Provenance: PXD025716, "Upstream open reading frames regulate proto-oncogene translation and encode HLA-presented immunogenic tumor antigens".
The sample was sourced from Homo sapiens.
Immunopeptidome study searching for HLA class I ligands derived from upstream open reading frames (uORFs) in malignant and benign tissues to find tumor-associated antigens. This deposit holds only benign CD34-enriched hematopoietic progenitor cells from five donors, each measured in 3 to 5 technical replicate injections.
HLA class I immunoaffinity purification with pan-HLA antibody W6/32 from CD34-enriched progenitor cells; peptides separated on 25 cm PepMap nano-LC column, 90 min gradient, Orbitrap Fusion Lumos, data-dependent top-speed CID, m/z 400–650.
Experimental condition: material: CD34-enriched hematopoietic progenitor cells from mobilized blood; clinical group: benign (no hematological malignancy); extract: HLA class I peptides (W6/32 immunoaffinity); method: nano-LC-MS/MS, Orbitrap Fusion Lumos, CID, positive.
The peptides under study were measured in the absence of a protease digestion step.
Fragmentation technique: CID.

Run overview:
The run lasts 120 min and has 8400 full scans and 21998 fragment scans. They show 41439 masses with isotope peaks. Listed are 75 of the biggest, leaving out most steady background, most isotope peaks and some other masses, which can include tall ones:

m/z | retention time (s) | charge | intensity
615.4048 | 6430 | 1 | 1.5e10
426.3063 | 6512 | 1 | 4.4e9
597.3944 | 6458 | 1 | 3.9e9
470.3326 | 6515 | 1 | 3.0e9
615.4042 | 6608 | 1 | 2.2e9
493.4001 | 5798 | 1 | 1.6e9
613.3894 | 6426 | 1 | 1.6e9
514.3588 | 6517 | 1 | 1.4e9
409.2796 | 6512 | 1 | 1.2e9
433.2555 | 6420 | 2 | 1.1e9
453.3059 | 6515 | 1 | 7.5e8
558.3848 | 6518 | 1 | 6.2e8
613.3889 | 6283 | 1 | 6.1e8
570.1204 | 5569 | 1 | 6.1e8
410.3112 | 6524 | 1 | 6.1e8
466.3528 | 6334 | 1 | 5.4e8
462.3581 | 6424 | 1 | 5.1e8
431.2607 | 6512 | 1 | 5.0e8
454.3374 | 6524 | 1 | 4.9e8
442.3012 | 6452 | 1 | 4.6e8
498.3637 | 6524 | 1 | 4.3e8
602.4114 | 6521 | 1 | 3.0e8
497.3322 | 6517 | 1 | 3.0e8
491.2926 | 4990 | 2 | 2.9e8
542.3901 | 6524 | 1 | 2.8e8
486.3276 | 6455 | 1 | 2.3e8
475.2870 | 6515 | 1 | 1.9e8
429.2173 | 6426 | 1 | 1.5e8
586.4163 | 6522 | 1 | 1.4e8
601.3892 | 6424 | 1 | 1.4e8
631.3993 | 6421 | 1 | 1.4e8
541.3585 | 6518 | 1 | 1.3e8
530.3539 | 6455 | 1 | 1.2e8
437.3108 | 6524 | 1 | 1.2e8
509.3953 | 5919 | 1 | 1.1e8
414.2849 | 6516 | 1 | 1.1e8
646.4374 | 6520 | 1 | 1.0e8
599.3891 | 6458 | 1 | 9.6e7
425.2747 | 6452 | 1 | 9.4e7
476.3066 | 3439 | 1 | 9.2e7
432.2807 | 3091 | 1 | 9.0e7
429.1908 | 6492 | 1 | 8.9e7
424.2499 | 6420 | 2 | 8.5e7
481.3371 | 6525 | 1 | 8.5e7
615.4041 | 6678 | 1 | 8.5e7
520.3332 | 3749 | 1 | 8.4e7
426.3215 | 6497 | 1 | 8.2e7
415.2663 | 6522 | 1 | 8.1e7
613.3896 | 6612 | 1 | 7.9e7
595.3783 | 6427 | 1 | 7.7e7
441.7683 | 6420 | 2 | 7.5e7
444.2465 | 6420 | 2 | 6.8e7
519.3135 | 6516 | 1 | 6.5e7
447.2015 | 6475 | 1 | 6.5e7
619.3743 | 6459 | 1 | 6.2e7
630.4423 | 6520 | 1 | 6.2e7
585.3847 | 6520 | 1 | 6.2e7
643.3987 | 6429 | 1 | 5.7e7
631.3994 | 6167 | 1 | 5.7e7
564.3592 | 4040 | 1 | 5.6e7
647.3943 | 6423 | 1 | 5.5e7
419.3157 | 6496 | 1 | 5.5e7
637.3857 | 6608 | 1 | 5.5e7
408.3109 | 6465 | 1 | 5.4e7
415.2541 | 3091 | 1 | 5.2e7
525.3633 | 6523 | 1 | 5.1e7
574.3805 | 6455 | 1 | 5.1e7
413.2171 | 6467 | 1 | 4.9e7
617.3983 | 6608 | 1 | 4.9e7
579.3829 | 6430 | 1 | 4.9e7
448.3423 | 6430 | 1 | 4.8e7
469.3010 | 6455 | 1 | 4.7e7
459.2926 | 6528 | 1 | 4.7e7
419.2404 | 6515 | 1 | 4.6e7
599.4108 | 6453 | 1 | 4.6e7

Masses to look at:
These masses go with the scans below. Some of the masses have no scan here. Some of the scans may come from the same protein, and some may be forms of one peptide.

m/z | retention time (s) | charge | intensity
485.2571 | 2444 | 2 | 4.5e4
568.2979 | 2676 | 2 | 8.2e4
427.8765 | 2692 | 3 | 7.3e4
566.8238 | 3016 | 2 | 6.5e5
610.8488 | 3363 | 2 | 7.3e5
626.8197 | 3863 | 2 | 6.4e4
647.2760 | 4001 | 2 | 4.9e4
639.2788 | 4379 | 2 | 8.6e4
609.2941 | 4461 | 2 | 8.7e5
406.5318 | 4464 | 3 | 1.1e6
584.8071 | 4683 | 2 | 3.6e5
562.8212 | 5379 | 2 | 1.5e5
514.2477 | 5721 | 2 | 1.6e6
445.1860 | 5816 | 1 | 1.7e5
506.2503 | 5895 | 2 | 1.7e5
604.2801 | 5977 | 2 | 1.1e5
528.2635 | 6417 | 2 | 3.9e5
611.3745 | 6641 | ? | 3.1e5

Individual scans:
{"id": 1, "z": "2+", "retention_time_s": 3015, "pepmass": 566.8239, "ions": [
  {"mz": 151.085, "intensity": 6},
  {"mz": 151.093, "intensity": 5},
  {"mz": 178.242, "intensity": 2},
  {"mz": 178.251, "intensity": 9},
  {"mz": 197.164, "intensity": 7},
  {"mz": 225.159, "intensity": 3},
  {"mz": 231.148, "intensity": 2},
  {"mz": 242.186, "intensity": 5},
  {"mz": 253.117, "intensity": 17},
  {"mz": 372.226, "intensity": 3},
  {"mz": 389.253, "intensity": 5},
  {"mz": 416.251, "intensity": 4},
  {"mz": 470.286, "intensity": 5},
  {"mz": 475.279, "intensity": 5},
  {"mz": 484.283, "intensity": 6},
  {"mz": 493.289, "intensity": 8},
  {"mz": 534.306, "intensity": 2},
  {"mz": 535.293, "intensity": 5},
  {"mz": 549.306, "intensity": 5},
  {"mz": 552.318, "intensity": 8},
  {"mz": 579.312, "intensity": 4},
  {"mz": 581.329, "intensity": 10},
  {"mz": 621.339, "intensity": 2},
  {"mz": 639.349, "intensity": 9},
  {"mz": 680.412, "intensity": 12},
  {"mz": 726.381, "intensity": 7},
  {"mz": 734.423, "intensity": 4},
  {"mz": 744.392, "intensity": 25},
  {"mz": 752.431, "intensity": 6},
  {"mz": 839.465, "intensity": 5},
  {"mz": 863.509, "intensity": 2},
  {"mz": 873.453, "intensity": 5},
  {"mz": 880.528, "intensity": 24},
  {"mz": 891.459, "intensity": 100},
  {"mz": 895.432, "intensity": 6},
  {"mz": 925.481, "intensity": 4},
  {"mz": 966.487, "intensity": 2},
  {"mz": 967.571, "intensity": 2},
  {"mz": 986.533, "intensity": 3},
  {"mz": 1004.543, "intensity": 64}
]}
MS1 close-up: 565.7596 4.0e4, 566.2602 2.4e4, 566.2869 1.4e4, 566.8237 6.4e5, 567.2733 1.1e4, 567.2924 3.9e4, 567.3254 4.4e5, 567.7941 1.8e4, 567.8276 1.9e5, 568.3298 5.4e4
Rank 1: KIFYKTVSF
Chance of being right: 0.99
From: TELO2-interacting protein 1 homolog (TTI1, O43156)
Annotated peaks: b2-NH3 at 225.159; b2 at 242.186; y2 at 253.117; b3-NH3 at 372.226; b3 at 389.253; internal-KTVS at 416.251; b8-H2O++ at 475.279; b8++ at 484.283; b4-H2O at 534.306; b4-NH3 at 535.293; b4 at 552.318; y5 at 581.329; b5 at 680.412; y6-H2O at 726.381; y6 at 744.392; b7-NH3 at 863.509; y7-H2O at 873.453; b7 at 880.528; y7 at 891.459; y8-H2O at 986.533; y8 at 1004.543

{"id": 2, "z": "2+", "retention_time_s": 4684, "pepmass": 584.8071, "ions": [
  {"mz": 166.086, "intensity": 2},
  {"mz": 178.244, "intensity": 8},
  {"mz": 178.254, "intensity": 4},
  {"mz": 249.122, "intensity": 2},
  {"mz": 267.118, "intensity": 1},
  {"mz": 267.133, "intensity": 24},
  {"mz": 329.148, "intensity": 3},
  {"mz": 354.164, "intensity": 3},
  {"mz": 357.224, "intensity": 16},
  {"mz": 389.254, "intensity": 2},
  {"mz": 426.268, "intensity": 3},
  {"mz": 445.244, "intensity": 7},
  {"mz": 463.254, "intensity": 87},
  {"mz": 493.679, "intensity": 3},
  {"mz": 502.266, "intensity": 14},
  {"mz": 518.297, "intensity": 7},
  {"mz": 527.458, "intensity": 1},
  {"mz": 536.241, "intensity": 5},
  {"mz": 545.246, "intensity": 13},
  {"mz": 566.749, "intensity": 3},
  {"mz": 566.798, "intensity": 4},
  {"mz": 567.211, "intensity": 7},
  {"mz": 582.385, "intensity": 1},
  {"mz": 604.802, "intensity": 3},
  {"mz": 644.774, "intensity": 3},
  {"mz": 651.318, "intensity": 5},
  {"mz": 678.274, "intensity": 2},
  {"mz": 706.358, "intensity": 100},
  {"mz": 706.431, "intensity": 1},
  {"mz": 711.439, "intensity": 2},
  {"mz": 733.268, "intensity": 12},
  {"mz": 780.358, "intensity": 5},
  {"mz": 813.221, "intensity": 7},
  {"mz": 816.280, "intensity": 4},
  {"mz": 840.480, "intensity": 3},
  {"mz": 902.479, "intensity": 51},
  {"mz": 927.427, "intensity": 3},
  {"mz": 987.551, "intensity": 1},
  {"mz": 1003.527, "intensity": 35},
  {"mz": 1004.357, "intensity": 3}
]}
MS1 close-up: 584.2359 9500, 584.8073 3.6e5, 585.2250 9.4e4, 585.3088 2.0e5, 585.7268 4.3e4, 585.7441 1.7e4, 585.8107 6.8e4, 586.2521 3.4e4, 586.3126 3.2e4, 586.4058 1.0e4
Rank 1: KIFEGMPVTF
Chance of being right: 0.99
From: Palladin (PALLD, Q8WX93)
Annotated peaks: y1 at 166.086; y2-H2O at 249.122; y2 at 267.133; b3 at 389.254; y4-H2O at 445.244; y4 at 463.254; b9++ at 502.266; b4 at 518.297; y6 at 651.318; b6 at 706.358; y7 at 780.358; b8 at 902.479; y8 at 927.427; b9 at 1003.527

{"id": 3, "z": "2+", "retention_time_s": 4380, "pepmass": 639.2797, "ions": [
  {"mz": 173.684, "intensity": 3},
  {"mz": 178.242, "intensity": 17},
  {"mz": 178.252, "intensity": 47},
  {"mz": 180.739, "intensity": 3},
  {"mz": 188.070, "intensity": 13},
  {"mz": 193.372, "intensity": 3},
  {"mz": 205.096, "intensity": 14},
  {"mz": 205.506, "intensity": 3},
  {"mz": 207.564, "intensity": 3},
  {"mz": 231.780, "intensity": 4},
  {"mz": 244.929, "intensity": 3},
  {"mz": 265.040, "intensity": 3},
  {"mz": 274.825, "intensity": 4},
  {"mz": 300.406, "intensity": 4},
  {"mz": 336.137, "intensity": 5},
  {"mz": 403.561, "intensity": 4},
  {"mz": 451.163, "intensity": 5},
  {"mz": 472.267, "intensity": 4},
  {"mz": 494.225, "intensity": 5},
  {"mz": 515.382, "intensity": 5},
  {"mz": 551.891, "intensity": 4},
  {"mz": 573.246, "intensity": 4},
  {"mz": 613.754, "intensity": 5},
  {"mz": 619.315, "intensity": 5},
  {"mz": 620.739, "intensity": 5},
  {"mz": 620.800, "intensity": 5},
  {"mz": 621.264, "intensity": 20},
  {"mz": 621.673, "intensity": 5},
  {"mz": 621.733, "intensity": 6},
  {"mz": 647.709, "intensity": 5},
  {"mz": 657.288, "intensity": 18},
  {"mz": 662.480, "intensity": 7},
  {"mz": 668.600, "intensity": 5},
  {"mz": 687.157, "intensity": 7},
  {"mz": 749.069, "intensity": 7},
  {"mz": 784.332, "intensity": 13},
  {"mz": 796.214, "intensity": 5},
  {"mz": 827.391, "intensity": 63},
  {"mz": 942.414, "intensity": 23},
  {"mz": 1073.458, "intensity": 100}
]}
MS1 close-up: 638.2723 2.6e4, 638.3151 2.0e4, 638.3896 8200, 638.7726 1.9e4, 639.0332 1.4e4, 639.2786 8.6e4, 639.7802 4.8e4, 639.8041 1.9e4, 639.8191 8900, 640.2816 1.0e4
Rank 1: KSYDYGIDMW
Chance of being right: 0.99
From: Serine/threonine-protein kinase PRP4 homolog (PRP4K, Q13523)
Annotated peaks: y1 at 205.096; y2 at 336.137; y3 at 451.163; b4 at 494.225; y5 at 621.264; b5 at 657.288; y6 at 784.332; b7 at 827.391; b8 at 942.414; b9 at 1073.458

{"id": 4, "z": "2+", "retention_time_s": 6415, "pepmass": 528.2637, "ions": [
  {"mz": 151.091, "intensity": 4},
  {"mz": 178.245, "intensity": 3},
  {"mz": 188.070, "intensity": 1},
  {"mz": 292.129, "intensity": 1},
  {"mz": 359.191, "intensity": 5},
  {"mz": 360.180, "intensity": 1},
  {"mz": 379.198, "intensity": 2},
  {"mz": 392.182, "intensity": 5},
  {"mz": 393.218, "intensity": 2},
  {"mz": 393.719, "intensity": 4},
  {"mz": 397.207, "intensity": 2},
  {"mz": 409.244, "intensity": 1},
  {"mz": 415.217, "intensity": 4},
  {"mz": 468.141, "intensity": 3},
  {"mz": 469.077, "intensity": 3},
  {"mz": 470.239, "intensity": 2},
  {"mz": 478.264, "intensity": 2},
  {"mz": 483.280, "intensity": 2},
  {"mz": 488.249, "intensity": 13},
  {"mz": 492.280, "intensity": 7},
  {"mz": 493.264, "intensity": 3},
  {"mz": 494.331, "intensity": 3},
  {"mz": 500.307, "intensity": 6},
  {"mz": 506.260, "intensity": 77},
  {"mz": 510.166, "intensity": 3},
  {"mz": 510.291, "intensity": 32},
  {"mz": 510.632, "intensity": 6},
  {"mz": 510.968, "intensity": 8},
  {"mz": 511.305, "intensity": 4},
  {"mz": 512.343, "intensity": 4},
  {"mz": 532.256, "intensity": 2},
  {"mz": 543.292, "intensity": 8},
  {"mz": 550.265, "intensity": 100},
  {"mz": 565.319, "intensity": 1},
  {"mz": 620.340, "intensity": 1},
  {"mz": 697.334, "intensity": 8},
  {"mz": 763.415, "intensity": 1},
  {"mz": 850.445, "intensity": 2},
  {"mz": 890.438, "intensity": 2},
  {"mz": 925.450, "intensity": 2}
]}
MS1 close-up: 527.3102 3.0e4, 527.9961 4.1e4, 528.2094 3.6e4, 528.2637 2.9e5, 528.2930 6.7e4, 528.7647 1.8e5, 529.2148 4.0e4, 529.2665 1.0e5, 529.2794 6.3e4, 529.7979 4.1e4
Rank 1: SSLAFPWTF
Chance of being right: 0.90
From: Zinc finger and BTB domain-containing protein 44 (ZBTB44, Q8NCP5)
Annotated peaks: b4 at 359.191; a5 at 478.264; b5-H2O at 488.249; b5 at 506.260; y4-H2O at 532.256; y4 at 550.265; y5 at 697.334; b8 at 890.438

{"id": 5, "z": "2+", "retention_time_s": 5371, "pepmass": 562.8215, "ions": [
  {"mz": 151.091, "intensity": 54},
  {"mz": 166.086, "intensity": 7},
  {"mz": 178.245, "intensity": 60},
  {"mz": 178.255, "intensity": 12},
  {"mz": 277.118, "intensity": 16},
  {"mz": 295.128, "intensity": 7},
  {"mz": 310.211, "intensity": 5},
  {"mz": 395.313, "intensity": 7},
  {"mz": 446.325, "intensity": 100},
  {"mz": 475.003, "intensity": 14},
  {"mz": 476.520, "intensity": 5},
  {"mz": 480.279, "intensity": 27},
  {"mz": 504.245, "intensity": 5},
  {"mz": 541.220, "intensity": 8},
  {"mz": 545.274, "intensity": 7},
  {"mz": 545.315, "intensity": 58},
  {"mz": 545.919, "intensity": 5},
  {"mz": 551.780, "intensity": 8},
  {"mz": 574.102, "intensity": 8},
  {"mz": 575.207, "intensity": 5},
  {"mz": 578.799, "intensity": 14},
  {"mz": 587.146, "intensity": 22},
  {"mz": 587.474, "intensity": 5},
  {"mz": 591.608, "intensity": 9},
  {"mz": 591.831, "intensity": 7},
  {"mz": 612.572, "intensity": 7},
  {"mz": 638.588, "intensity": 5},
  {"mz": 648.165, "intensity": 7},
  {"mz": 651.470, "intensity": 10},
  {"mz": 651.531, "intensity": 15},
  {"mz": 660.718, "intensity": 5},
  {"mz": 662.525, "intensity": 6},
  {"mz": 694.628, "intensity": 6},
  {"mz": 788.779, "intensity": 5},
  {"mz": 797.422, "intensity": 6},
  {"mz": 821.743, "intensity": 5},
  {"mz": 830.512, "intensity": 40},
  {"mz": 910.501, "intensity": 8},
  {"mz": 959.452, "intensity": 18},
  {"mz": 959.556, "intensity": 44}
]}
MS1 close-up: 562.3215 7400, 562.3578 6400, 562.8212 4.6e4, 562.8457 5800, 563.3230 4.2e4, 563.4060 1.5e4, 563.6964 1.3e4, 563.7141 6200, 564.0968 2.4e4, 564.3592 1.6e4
Rank 1: LTIKNFLEF
Chance of being right: 0.99
From: Calcium uptake protein 1, mitochondrial (MICU1, Q9BPX6)
Annotated peaks: y1 at 166.086; y2-H2O at 277.118; y2 at 295.128; b3-H2O at 310.211; b8++ at 480.279; internal-NFLE at 504.245; y6 at 797.422; b7 at 830.512; y7 at 910.501; b8 at 959.556

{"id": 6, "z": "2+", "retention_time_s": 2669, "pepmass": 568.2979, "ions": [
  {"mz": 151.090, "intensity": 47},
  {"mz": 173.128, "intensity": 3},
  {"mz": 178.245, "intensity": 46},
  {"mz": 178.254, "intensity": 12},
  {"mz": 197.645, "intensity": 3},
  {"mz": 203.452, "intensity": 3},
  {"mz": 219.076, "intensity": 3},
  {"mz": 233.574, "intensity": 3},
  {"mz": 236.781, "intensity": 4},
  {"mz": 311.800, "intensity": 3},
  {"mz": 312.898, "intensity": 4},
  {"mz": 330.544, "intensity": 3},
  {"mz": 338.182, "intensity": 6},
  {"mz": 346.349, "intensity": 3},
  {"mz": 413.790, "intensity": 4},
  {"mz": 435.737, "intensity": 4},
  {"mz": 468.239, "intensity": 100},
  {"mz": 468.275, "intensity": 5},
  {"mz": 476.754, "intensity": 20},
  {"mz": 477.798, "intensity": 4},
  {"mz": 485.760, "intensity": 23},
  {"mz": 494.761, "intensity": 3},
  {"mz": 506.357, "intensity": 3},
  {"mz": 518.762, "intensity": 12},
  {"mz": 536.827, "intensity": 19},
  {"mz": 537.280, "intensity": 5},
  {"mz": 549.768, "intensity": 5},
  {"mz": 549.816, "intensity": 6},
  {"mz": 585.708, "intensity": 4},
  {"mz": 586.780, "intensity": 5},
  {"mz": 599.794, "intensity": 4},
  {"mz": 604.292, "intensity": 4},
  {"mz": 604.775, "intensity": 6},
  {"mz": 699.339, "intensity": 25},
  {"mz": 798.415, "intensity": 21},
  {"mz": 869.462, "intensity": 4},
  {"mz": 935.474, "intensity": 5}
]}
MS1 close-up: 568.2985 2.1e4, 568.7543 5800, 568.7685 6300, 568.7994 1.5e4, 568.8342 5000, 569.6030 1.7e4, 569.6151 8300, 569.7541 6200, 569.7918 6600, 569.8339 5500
Rank 1: VTHVERFTF
Chance of being right: 0.99
From: Signal-induced proliferation-associated protein 1 (SIPA1, Q96FS4)
Annotated peaks: a2 at 173.128; b3 at 338.182; y7++ at 468.239; b8-H2O++ at 476.754; b8++ at 485.760; y8++ at 518.762; y5 at 699.339; y6 at 798.415; b7 at 869.462; y7 at 935.474

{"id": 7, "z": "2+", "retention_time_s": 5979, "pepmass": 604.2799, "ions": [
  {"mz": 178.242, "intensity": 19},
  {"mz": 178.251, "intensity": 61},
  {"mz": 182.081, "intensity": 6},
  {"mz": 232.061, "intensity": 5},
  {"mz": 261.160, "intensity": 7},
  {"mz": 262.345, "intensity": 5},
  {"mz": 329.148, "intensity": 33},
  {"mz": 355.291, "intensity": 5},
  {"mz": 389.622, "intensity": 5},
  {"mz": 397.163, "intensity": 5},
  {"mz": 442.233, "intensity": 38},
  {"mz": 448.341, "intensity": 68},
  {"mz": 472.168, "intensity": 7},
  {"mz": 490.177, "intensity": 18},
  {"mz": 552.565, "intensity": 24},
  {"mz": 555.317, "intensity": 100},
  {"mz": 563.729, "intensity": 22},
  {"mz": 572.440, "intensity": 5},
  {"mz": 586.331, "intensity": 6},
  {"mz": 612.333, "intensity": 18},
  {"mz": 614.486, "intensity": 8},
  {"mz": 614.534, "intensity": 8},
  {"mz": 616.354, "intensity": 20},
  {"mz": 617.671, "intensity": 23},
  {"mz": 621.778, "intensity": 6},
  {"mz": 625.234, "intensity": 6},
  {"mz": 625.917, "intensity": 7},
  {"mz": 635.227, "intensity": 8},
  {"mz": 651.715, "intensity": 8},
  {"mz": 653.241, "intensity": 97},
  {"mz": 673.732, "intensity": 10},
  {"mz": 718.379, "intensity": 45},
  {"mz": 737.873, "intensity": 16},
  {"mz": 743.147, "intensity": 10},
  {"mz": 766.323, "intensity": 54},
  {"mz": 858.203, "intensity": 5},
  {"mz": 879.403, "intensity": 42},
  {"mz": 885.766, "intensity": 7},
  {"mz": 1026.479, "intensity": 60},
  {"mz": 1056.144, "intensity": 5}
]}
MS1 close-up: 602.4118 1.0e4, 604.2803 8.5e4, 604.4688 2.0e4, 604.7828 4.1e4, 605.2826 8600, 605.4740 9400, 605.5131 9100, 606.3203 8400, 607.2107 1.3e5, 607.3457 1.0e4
Rank 1: DTDSAYILFY
Chance of being right: 0.99
From: Ubiquitin carboxyl-terminal hydrolase 6 (USP6, P35125) (or a close relative)
Annotated peaks: y1 at 182.081; internal-LF at 261.160; y2 at 329.148; y3 at 442.233; b5-H2O at 472.168; b5 at 490.177; y4 at 555.317; b6-H2O at 635.227; b6 at 653.241; y5 at 718.379; b7 at 766.323; b8 at 879.403; b9 at 1026.479

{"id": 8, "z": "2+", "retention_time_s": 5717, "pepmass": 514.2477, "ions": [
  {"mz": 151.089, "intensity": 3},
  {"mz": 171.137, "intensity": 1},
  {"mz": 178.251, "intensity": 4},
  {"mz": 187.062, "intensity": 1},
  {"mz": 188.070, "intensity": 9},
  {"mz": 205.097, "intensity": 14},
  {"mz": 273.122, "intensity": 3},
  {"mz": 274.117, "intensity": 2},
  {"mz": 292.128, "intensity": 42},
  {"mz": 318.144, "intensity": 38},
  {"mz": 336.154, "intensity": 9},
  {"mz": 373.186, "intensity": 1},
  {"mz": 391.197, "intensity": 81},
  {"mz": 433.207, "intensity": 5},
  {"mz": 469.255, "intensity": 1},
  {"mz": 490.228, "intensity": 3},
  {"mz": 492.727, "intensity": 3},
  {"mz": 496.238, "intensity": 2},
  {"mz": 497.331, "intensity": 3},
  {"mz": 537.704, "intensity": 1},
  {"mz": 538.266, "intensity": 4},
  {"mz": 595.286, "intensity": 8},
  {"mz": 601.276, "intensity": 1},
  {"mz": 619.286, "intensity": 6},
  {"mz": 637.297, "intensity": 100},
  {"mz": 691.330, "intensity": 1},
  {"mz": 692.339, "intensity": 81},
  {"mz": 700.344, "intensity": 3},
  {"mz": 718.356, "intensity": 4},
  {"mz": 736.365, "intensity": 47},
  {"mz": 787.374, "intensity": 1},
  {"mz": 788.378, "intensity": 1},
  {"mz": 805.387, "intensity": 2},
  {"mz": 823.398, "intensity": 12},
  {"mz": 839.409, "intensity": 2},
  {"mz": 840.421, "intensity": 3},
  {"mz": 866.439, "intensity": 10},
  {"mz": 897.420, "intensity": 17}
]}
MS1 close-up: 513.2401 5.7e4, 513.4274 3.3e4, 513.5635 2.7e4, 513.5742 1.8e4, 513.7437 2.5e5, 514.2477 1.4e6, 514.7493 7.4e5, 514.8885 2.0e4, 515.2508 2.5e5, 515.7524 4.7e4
Rank 1: STFPGFVSW
Chance of being right: 0.99
From: Caspase-9 (CASP9, P55211)
Annotated peaks: y1 at 205.097; y2-H2O at 274.117; y2 at 292.128; b3-H2O at 318.144; b3 at 336.154; y3-H2O at 373.186; y3 at 391.197; b4 at 433.207; b5 at 490.228; y4 at 538.266; y5 at 595.286; b6-H2O at 619.286; b6 at 637.297; y6 at 692.339; b7-H2O at 718.356; b7 at 736.365; b8-H2O at 805.387; b8 at 823.398; y7 at 839.409

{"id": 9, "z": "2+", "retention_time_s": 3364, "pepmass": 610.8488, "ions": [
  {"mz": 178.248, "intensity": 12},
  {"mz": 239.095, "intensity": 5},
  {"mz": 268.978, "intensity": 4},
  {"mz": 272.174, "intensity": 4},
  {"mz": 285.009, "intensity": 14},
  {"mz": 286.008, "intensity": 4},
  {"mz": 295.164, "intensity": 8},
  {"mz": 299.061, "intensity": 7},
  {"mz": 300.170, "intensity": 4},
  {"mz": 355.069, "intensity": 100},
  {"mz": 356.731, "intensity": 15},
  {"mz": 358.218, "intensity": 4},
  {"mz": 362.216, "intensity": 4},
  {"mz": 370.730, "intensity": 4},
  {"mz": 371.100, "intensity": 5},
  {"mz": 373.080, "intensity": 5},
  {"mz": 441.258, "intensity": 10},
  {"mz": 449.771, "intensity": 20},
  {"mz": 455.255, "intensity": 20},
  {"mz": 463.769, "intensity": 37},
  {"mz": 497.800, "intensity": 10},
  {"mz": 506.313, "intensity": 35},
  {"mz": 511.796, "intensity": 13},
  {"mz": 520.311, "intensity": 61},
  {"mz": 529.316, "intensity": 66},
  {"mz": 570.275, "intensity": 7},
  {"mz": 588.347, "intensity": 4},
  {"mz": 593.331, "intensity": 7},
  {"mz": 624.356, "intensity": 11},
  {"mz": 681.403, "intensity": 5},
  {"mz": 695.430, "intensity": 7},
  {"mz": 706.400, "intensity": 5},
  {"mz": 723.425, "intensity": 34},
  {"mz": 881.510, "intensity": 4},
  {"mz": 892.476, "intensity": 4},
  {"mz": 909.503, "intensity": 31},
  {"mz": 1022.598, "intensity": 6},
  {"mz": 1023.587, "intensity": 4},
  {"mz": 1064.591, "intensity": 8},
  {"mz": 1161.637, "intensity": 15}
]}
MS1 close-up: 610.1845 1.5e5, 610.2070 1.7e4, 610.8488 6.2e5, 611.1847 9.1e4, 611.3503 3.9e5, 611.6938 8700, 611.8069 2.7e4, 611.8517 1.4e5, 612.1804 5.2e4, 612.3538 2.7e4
Rank 1: RSRIQVWLY
Chance of being right: 0.99
From: Small nuclear ribonucleoprotein E (SNRPE, P62304)
Annotated peaks: y2 at 295.164; b6-NH3++ at 362.216; b6++ at 370.730; b7-NH3++ at 455.255; b7++ at 463.769; b8-NH3++ at 511.796; b8++ at 520.311; b5-NH3 at 624.356; b6-NH3 at 723.425; b7-NH3 at 909.503; y8 at 1064.591

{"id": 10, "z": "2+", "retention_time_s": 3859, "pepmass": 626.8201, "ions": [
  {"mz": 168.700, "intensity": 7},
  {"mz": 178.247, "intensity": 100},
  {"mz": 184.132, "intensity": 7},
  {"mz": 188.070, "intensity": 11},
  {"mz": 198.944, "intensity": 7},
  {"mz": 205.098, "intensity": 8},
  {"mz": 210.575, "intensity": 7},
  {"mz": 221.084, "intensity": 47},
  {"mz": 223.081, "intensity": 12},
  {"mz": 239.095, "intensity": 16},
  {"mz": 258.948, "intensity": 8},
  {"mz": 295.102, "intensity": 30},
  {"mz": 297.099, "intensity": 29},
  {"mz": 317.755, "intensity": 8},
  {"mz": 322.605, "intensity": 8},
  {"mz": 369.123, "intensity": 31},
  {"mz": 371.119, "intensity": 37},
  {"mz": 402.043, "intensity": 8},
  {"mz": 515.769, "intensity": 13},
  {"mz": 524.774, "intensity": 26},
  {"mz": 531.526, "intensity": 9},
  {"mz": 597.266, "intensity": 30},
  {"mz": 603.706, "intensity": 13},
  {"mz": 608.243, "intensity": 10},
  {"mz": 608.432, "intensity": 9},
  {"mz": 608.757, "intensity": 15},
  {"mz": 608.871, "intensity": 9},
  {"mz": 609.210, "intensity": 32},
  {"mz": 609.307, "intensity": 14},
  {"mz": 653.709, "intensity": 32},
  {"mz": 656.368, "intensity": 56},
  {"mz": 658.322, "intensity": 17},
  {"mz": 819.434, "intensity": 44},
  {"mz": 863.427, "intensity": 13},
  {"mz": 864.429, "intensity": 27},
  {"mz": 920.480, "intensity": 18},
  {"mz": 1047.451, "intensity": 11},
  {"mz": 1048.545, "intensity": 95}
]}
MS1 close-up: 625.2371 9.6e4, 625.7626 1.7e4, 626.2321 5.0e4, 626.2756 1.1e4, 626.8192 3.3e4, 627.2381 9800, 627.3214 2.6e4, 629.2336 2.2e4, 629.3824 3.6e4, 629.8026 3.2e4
Rank 1: TARLDVYTQW
Chance of being right: 0.90
From: Palladin (PALLD, Q8WX93)
Annotated peaks: y1 at 205.098; b9-H2O++ at 515.769; b9++ at 524.774; y4 at 597.266; b6 at 656.368; b7 at 819.434; b8 at 920.480; b9 at 1048.545

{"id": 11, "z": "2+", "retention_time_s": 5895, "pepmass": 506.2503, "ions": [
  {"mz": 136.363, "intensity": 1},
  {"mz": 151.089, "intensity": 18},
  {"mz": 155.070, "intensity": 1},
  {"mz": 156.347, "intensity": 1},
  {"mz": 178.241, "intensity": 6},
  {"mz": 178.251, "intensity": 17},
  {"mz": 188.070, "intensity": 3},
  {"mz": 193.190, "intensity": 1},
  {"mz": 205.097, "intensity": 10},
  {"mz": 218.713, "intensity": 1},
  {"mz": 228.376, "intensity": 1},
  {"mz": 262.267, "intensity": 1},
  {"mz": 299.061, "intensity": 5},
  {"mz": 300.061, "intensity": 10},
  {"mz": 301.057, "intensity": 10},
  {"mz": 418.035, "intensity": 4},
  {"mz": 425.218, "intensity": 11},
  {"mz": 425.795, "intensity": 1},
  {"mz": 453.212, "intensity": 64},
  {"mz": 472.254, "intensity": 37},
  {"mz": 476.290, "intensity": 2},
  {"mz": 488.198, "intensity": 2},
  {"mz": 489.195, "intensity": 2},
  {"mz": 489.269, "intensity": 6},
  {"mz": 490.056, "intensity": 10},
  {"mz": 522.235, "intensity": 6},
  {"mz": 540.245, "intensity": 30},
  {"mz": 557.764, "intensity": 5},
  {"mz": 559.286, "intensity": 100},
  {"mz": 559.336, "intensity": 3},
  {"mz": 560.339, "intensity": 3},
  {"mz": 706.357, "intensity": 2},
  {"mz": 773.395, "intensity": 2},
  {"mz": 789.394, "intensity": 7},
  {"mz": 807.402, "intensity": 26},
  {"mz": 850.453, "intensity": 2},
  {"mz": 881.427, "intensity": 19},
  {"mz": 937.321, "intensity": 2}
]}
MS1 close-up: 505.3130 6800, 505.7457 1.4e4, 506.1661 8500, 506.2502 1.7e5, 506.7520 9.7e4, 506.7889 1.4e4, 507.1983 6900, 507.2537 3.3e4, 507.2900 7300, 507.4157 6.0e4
Rank 1: ASFFSPGIW
Chance of being right: 0.99
From: V-type proton ATPase subunit S1 (ATP6AP1, Q15904)
Annotated peaks: y1 at 205.097; a4 at 425.218; b4 at 453.212; y4 at 472.254; b5-H2O at 522.235; b5 at 540.245; y5 at 559.286; y6 at 706.357; b8-H2O at 789.394; b8 at 807.402

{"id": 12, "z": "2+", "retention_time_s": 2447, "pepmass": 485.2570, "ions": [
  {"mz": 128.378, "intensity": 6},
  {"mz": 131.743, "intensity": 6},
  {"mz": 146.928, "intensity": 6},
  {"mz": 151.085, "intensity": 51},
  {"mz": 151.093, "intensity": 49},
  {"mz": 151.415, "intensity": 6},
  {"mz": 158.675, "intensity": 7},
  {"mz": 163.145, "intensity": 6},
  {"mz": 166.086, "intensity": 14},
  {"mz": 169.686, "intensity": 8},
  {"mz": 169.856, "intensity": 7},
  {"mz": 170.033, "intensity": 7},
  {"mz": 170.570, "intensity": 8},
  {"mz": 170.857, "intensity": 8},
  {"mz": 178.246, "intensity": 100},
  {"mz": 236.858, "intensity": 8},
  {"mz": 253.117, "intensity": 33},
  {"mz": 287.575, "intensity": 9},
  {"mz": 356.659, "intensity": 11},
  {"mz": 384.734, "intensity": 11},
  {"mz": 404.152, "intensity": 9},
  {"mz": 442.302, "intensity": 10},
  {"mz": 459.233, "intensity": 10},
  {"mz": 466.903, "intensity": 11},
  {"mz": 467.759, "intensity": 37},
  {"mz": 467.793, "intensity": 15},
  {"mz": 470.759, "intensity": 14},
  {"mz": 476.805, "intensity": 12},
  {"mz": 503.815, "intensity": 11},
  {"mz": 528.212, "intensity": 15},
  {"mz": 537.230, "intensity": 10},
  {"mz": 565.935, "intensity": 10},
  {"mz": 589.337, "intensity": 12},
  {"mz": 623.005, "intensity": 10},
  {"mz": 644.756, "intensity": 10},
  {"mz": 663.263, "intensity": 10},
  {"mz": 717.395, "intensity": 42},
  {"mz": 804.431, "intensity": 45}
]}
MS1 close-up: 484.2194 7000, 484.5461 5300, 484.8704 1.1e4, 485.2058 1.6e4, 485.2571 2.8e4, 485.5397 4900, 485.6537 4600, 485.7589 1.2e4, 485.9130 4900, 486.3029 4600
Rank 1: KTIVM[Oxidation]GASF
Chance of being right: 0.99
From: Transaldolase (TALDO1, P37837)
Annotated peaks: y1 at 166.086; y2 at 253.117; b4 at 442.302; y5 at 528.212; b5 at 589.337; b7 at 717.395; b8 at 804.431

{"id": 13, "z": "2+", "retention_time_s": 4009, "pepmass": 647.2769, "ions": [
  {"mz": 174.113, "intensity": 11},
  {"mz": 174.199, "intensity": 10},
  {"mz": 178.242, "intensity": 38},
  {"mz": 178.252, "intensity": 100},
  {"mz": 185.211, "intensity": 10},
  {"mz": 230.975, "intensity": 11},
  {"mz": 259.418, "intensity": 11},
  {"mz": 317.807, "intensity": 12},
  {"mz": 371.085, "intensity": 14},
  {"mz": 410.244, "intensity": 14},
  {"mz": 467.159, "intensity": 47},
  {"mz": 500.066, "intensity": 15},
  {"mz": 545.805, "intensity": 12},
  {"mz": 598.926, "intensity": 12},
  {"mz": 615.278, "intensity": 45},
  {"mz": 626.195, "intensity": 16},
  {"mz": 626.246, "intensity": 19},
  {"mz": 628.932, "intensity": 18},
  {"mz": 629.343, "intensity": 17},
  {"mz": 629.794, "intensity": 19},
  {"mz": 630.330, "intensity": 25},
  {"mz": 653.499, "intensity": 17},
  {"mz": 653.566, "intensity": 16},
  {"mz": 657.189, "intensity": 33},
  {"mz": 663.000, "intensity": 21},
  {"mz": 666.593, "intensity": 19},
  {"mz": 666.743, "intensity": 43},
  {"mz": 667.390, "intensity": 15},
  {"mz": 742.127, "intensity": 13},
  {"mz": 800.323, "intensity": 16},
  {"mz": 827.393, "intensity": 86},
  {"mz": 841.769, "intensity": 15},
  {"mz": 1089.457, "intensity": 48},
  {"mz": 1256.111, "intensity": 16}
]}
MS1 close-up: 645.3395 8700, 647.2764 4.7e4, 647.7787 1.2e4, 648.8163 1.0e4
Against scan 3, the neutral mass is about 15.99 Da heavier. Shared peaks include scan 3's b7. Moved by the same mass: that scan's b9 to 1089.457, y3 to 467.159, y6 to 800.323.
Rank 1: KSYDYGIDM[Oxidation]W
Chance of being right: 0.85
From: Serine/threonine-protein kinase PRP4 homolog (PRP4K, Q13523)
Annotated peaks: y3 at 467.159; parent-CH4SO++ at 615.278; y6 at 800.323; b7 at 827.393; b9 at 1089.457

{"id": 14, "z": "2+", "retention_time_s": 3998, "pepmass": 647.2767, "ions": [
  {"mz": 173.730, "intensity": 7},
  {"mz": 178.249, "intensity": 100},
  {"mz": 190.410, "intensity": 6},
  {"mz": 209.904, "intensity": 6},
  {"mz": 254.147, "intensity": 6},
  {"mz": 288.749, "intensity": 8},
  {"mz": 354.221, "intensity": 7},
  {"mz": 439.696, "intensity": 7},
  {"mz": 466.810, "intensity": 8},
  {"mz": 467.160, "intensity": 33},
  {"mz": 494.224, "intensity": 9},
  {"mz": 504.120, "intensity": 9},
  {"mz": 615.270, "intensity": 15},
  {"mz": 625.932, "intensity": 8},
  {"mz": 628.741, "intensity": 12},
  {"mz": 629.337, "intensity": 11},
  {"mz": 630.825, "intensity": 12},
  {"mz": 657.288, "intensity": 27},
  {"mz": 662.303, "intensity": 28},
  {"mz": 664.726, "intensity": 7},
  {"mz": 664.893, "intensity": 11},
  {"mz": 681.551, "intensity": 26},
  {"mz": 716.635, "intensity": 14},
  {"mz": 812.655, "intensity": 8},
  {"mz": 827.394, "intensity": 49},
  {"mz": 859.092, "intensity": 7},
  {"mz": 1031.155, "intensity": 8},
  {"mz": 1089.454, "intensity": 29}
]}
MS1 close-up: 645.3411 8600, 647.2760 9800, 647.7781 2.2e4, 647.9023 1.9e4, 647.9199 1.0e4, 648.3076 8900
Same precursor as scan 13 and at about the same time. The peaks in common include that scan's b7, b9 and y3.
Rank 1: KSYDYGIDM[Oxidation]W
Chance of being right: 0.90
From: Serine/threonine-protein kinase PRP4 homolog (PRP4K, Q13523)
Annotated peaks: y3 at 467.160; b4 at 494.224; b5 at 657.288; b7 at 827.394; b9 at 1089.454

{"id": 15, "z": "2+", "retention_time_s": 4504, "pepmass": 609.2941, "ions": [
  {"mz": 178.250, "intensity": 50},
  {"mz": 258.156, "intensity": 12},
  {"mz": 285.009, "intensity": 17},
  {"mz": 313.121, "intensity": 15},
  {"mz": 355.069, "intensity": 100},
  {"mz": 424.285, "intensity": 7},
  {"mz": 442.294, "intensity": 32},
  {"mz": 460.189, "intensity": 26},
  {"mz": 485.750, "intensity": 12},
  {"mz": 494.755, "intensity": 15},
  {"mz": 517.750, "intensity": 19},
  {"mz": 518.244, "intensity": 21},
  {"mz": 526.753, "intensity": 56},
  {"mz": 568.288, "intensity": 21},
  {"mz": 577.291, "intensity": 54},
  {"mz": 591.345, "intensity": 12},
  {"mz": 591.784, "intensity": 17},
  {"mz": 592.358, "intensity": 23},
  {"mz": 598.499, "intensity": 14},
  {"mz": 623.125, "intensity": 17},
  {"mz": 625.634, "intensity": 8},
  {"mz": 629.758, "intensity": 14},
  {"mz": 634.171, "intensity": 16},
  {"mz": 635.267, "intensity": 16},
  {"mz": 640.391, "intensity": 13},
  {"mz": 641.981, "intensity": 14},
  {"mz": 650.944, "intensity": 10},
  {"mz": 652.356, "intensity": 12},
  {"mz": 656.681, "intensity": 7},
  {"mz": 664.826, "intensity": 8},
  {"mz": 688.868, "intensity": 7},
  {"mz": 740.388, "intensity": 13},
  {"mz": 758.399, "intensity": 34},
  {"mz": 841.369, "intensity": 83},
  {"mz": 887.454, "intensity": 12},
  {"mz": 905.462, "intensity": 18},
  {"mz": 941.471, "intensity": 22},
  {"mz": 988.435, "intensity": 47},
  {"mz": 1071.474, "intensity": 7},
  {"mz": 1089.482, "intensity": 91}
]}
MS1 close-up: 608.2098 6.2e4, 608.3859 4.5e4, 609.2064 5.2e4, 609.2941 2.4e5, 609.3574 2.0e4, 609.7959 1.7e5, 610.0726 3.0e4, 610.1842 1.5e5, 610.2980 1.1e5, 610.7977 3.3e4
Rank 1: KTFPFHFM[Oxidation]F
Chance of being right: 0.99
From: Guanylate cyclase soluble subunit alpha-1 (GUCY1A1, Q02108)
Annotated peaks: y2 at 313.121; y3 at 460.189; b8-H2O++ at 517.750; b8-NH3++ at 518.244; b8++ at 526.753; parent-CH4SO++ at 577.291; b6-H2O at 740.388; b6 at 758.399; y6 at 841.369; b7-H2O at 887.454; b7 at 905.462; y7 at 988.435; y8-H2O at 1071.474; y8 at 1089.482

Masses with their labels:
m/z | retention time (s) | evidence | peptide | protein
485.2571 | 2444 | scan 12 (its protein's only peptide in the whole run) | KTIVM[Oxidation]GASF | TALDO1 (rests on one peptide)
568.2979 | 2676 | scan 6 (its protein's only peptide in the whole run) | VTHVERFTF | SIPA1 (rests on one peptide)
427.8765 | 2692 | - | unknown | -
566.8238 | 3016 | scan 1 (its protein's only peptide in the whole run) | KIFYKTVSF | TTI1 (rests on one peptide)
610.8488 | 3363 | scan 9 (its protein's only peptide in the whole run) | RSRIQVWLY | SNRPE (rests on one peptide)
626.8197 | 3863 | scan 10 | TARLDVYTQW | PALLD
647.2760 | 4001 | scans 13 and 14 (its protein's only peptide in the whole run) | KSYDYGIDM[Oxidation]W | PRP4K (rests on one peptide)
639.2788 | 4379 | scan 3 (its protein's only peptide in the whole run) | KSYDYGIDMW | PRP4K (rests on one peptide)
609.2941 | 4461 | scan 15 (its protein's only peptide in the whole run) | KTFPFHFM[Oxidation]F | GUCY1A1 (rests on one peptide)
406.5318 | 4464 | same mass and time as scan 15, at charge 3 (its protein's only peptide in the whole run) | KTFPFHFM[Oxidation]F | GUCY1A1 (rests on one peptide)
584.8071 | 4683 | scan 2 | KIFEGMPVTF | PALLD
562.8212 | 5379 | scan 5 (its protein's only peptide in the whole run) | LTIKNFLEF | MICU1 (rests on one peptide)
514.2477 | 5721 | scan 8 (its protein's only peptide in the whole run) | STFPGFVSW | CASP9 (rests on one peptide)
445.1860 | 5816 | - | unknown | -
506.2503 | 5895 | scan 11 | ASFFSPGIW | ATP6AP1
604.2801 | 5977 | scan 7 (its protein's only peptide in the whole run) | DTDSAYILFY | USP6 (or a close relative) (rests on one peptide)
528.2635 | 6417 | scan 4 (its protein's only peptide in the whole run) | SSLAFPWTF | ZBTB44 (rests on one peptide)
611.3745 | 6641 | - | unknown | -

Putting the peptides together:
- Scans 2 and 10: 2 peptides of Palladin (PALLD, Q8WX93). These scans cover residues 1011-1020 and 1320-1329 of its 1383 residues.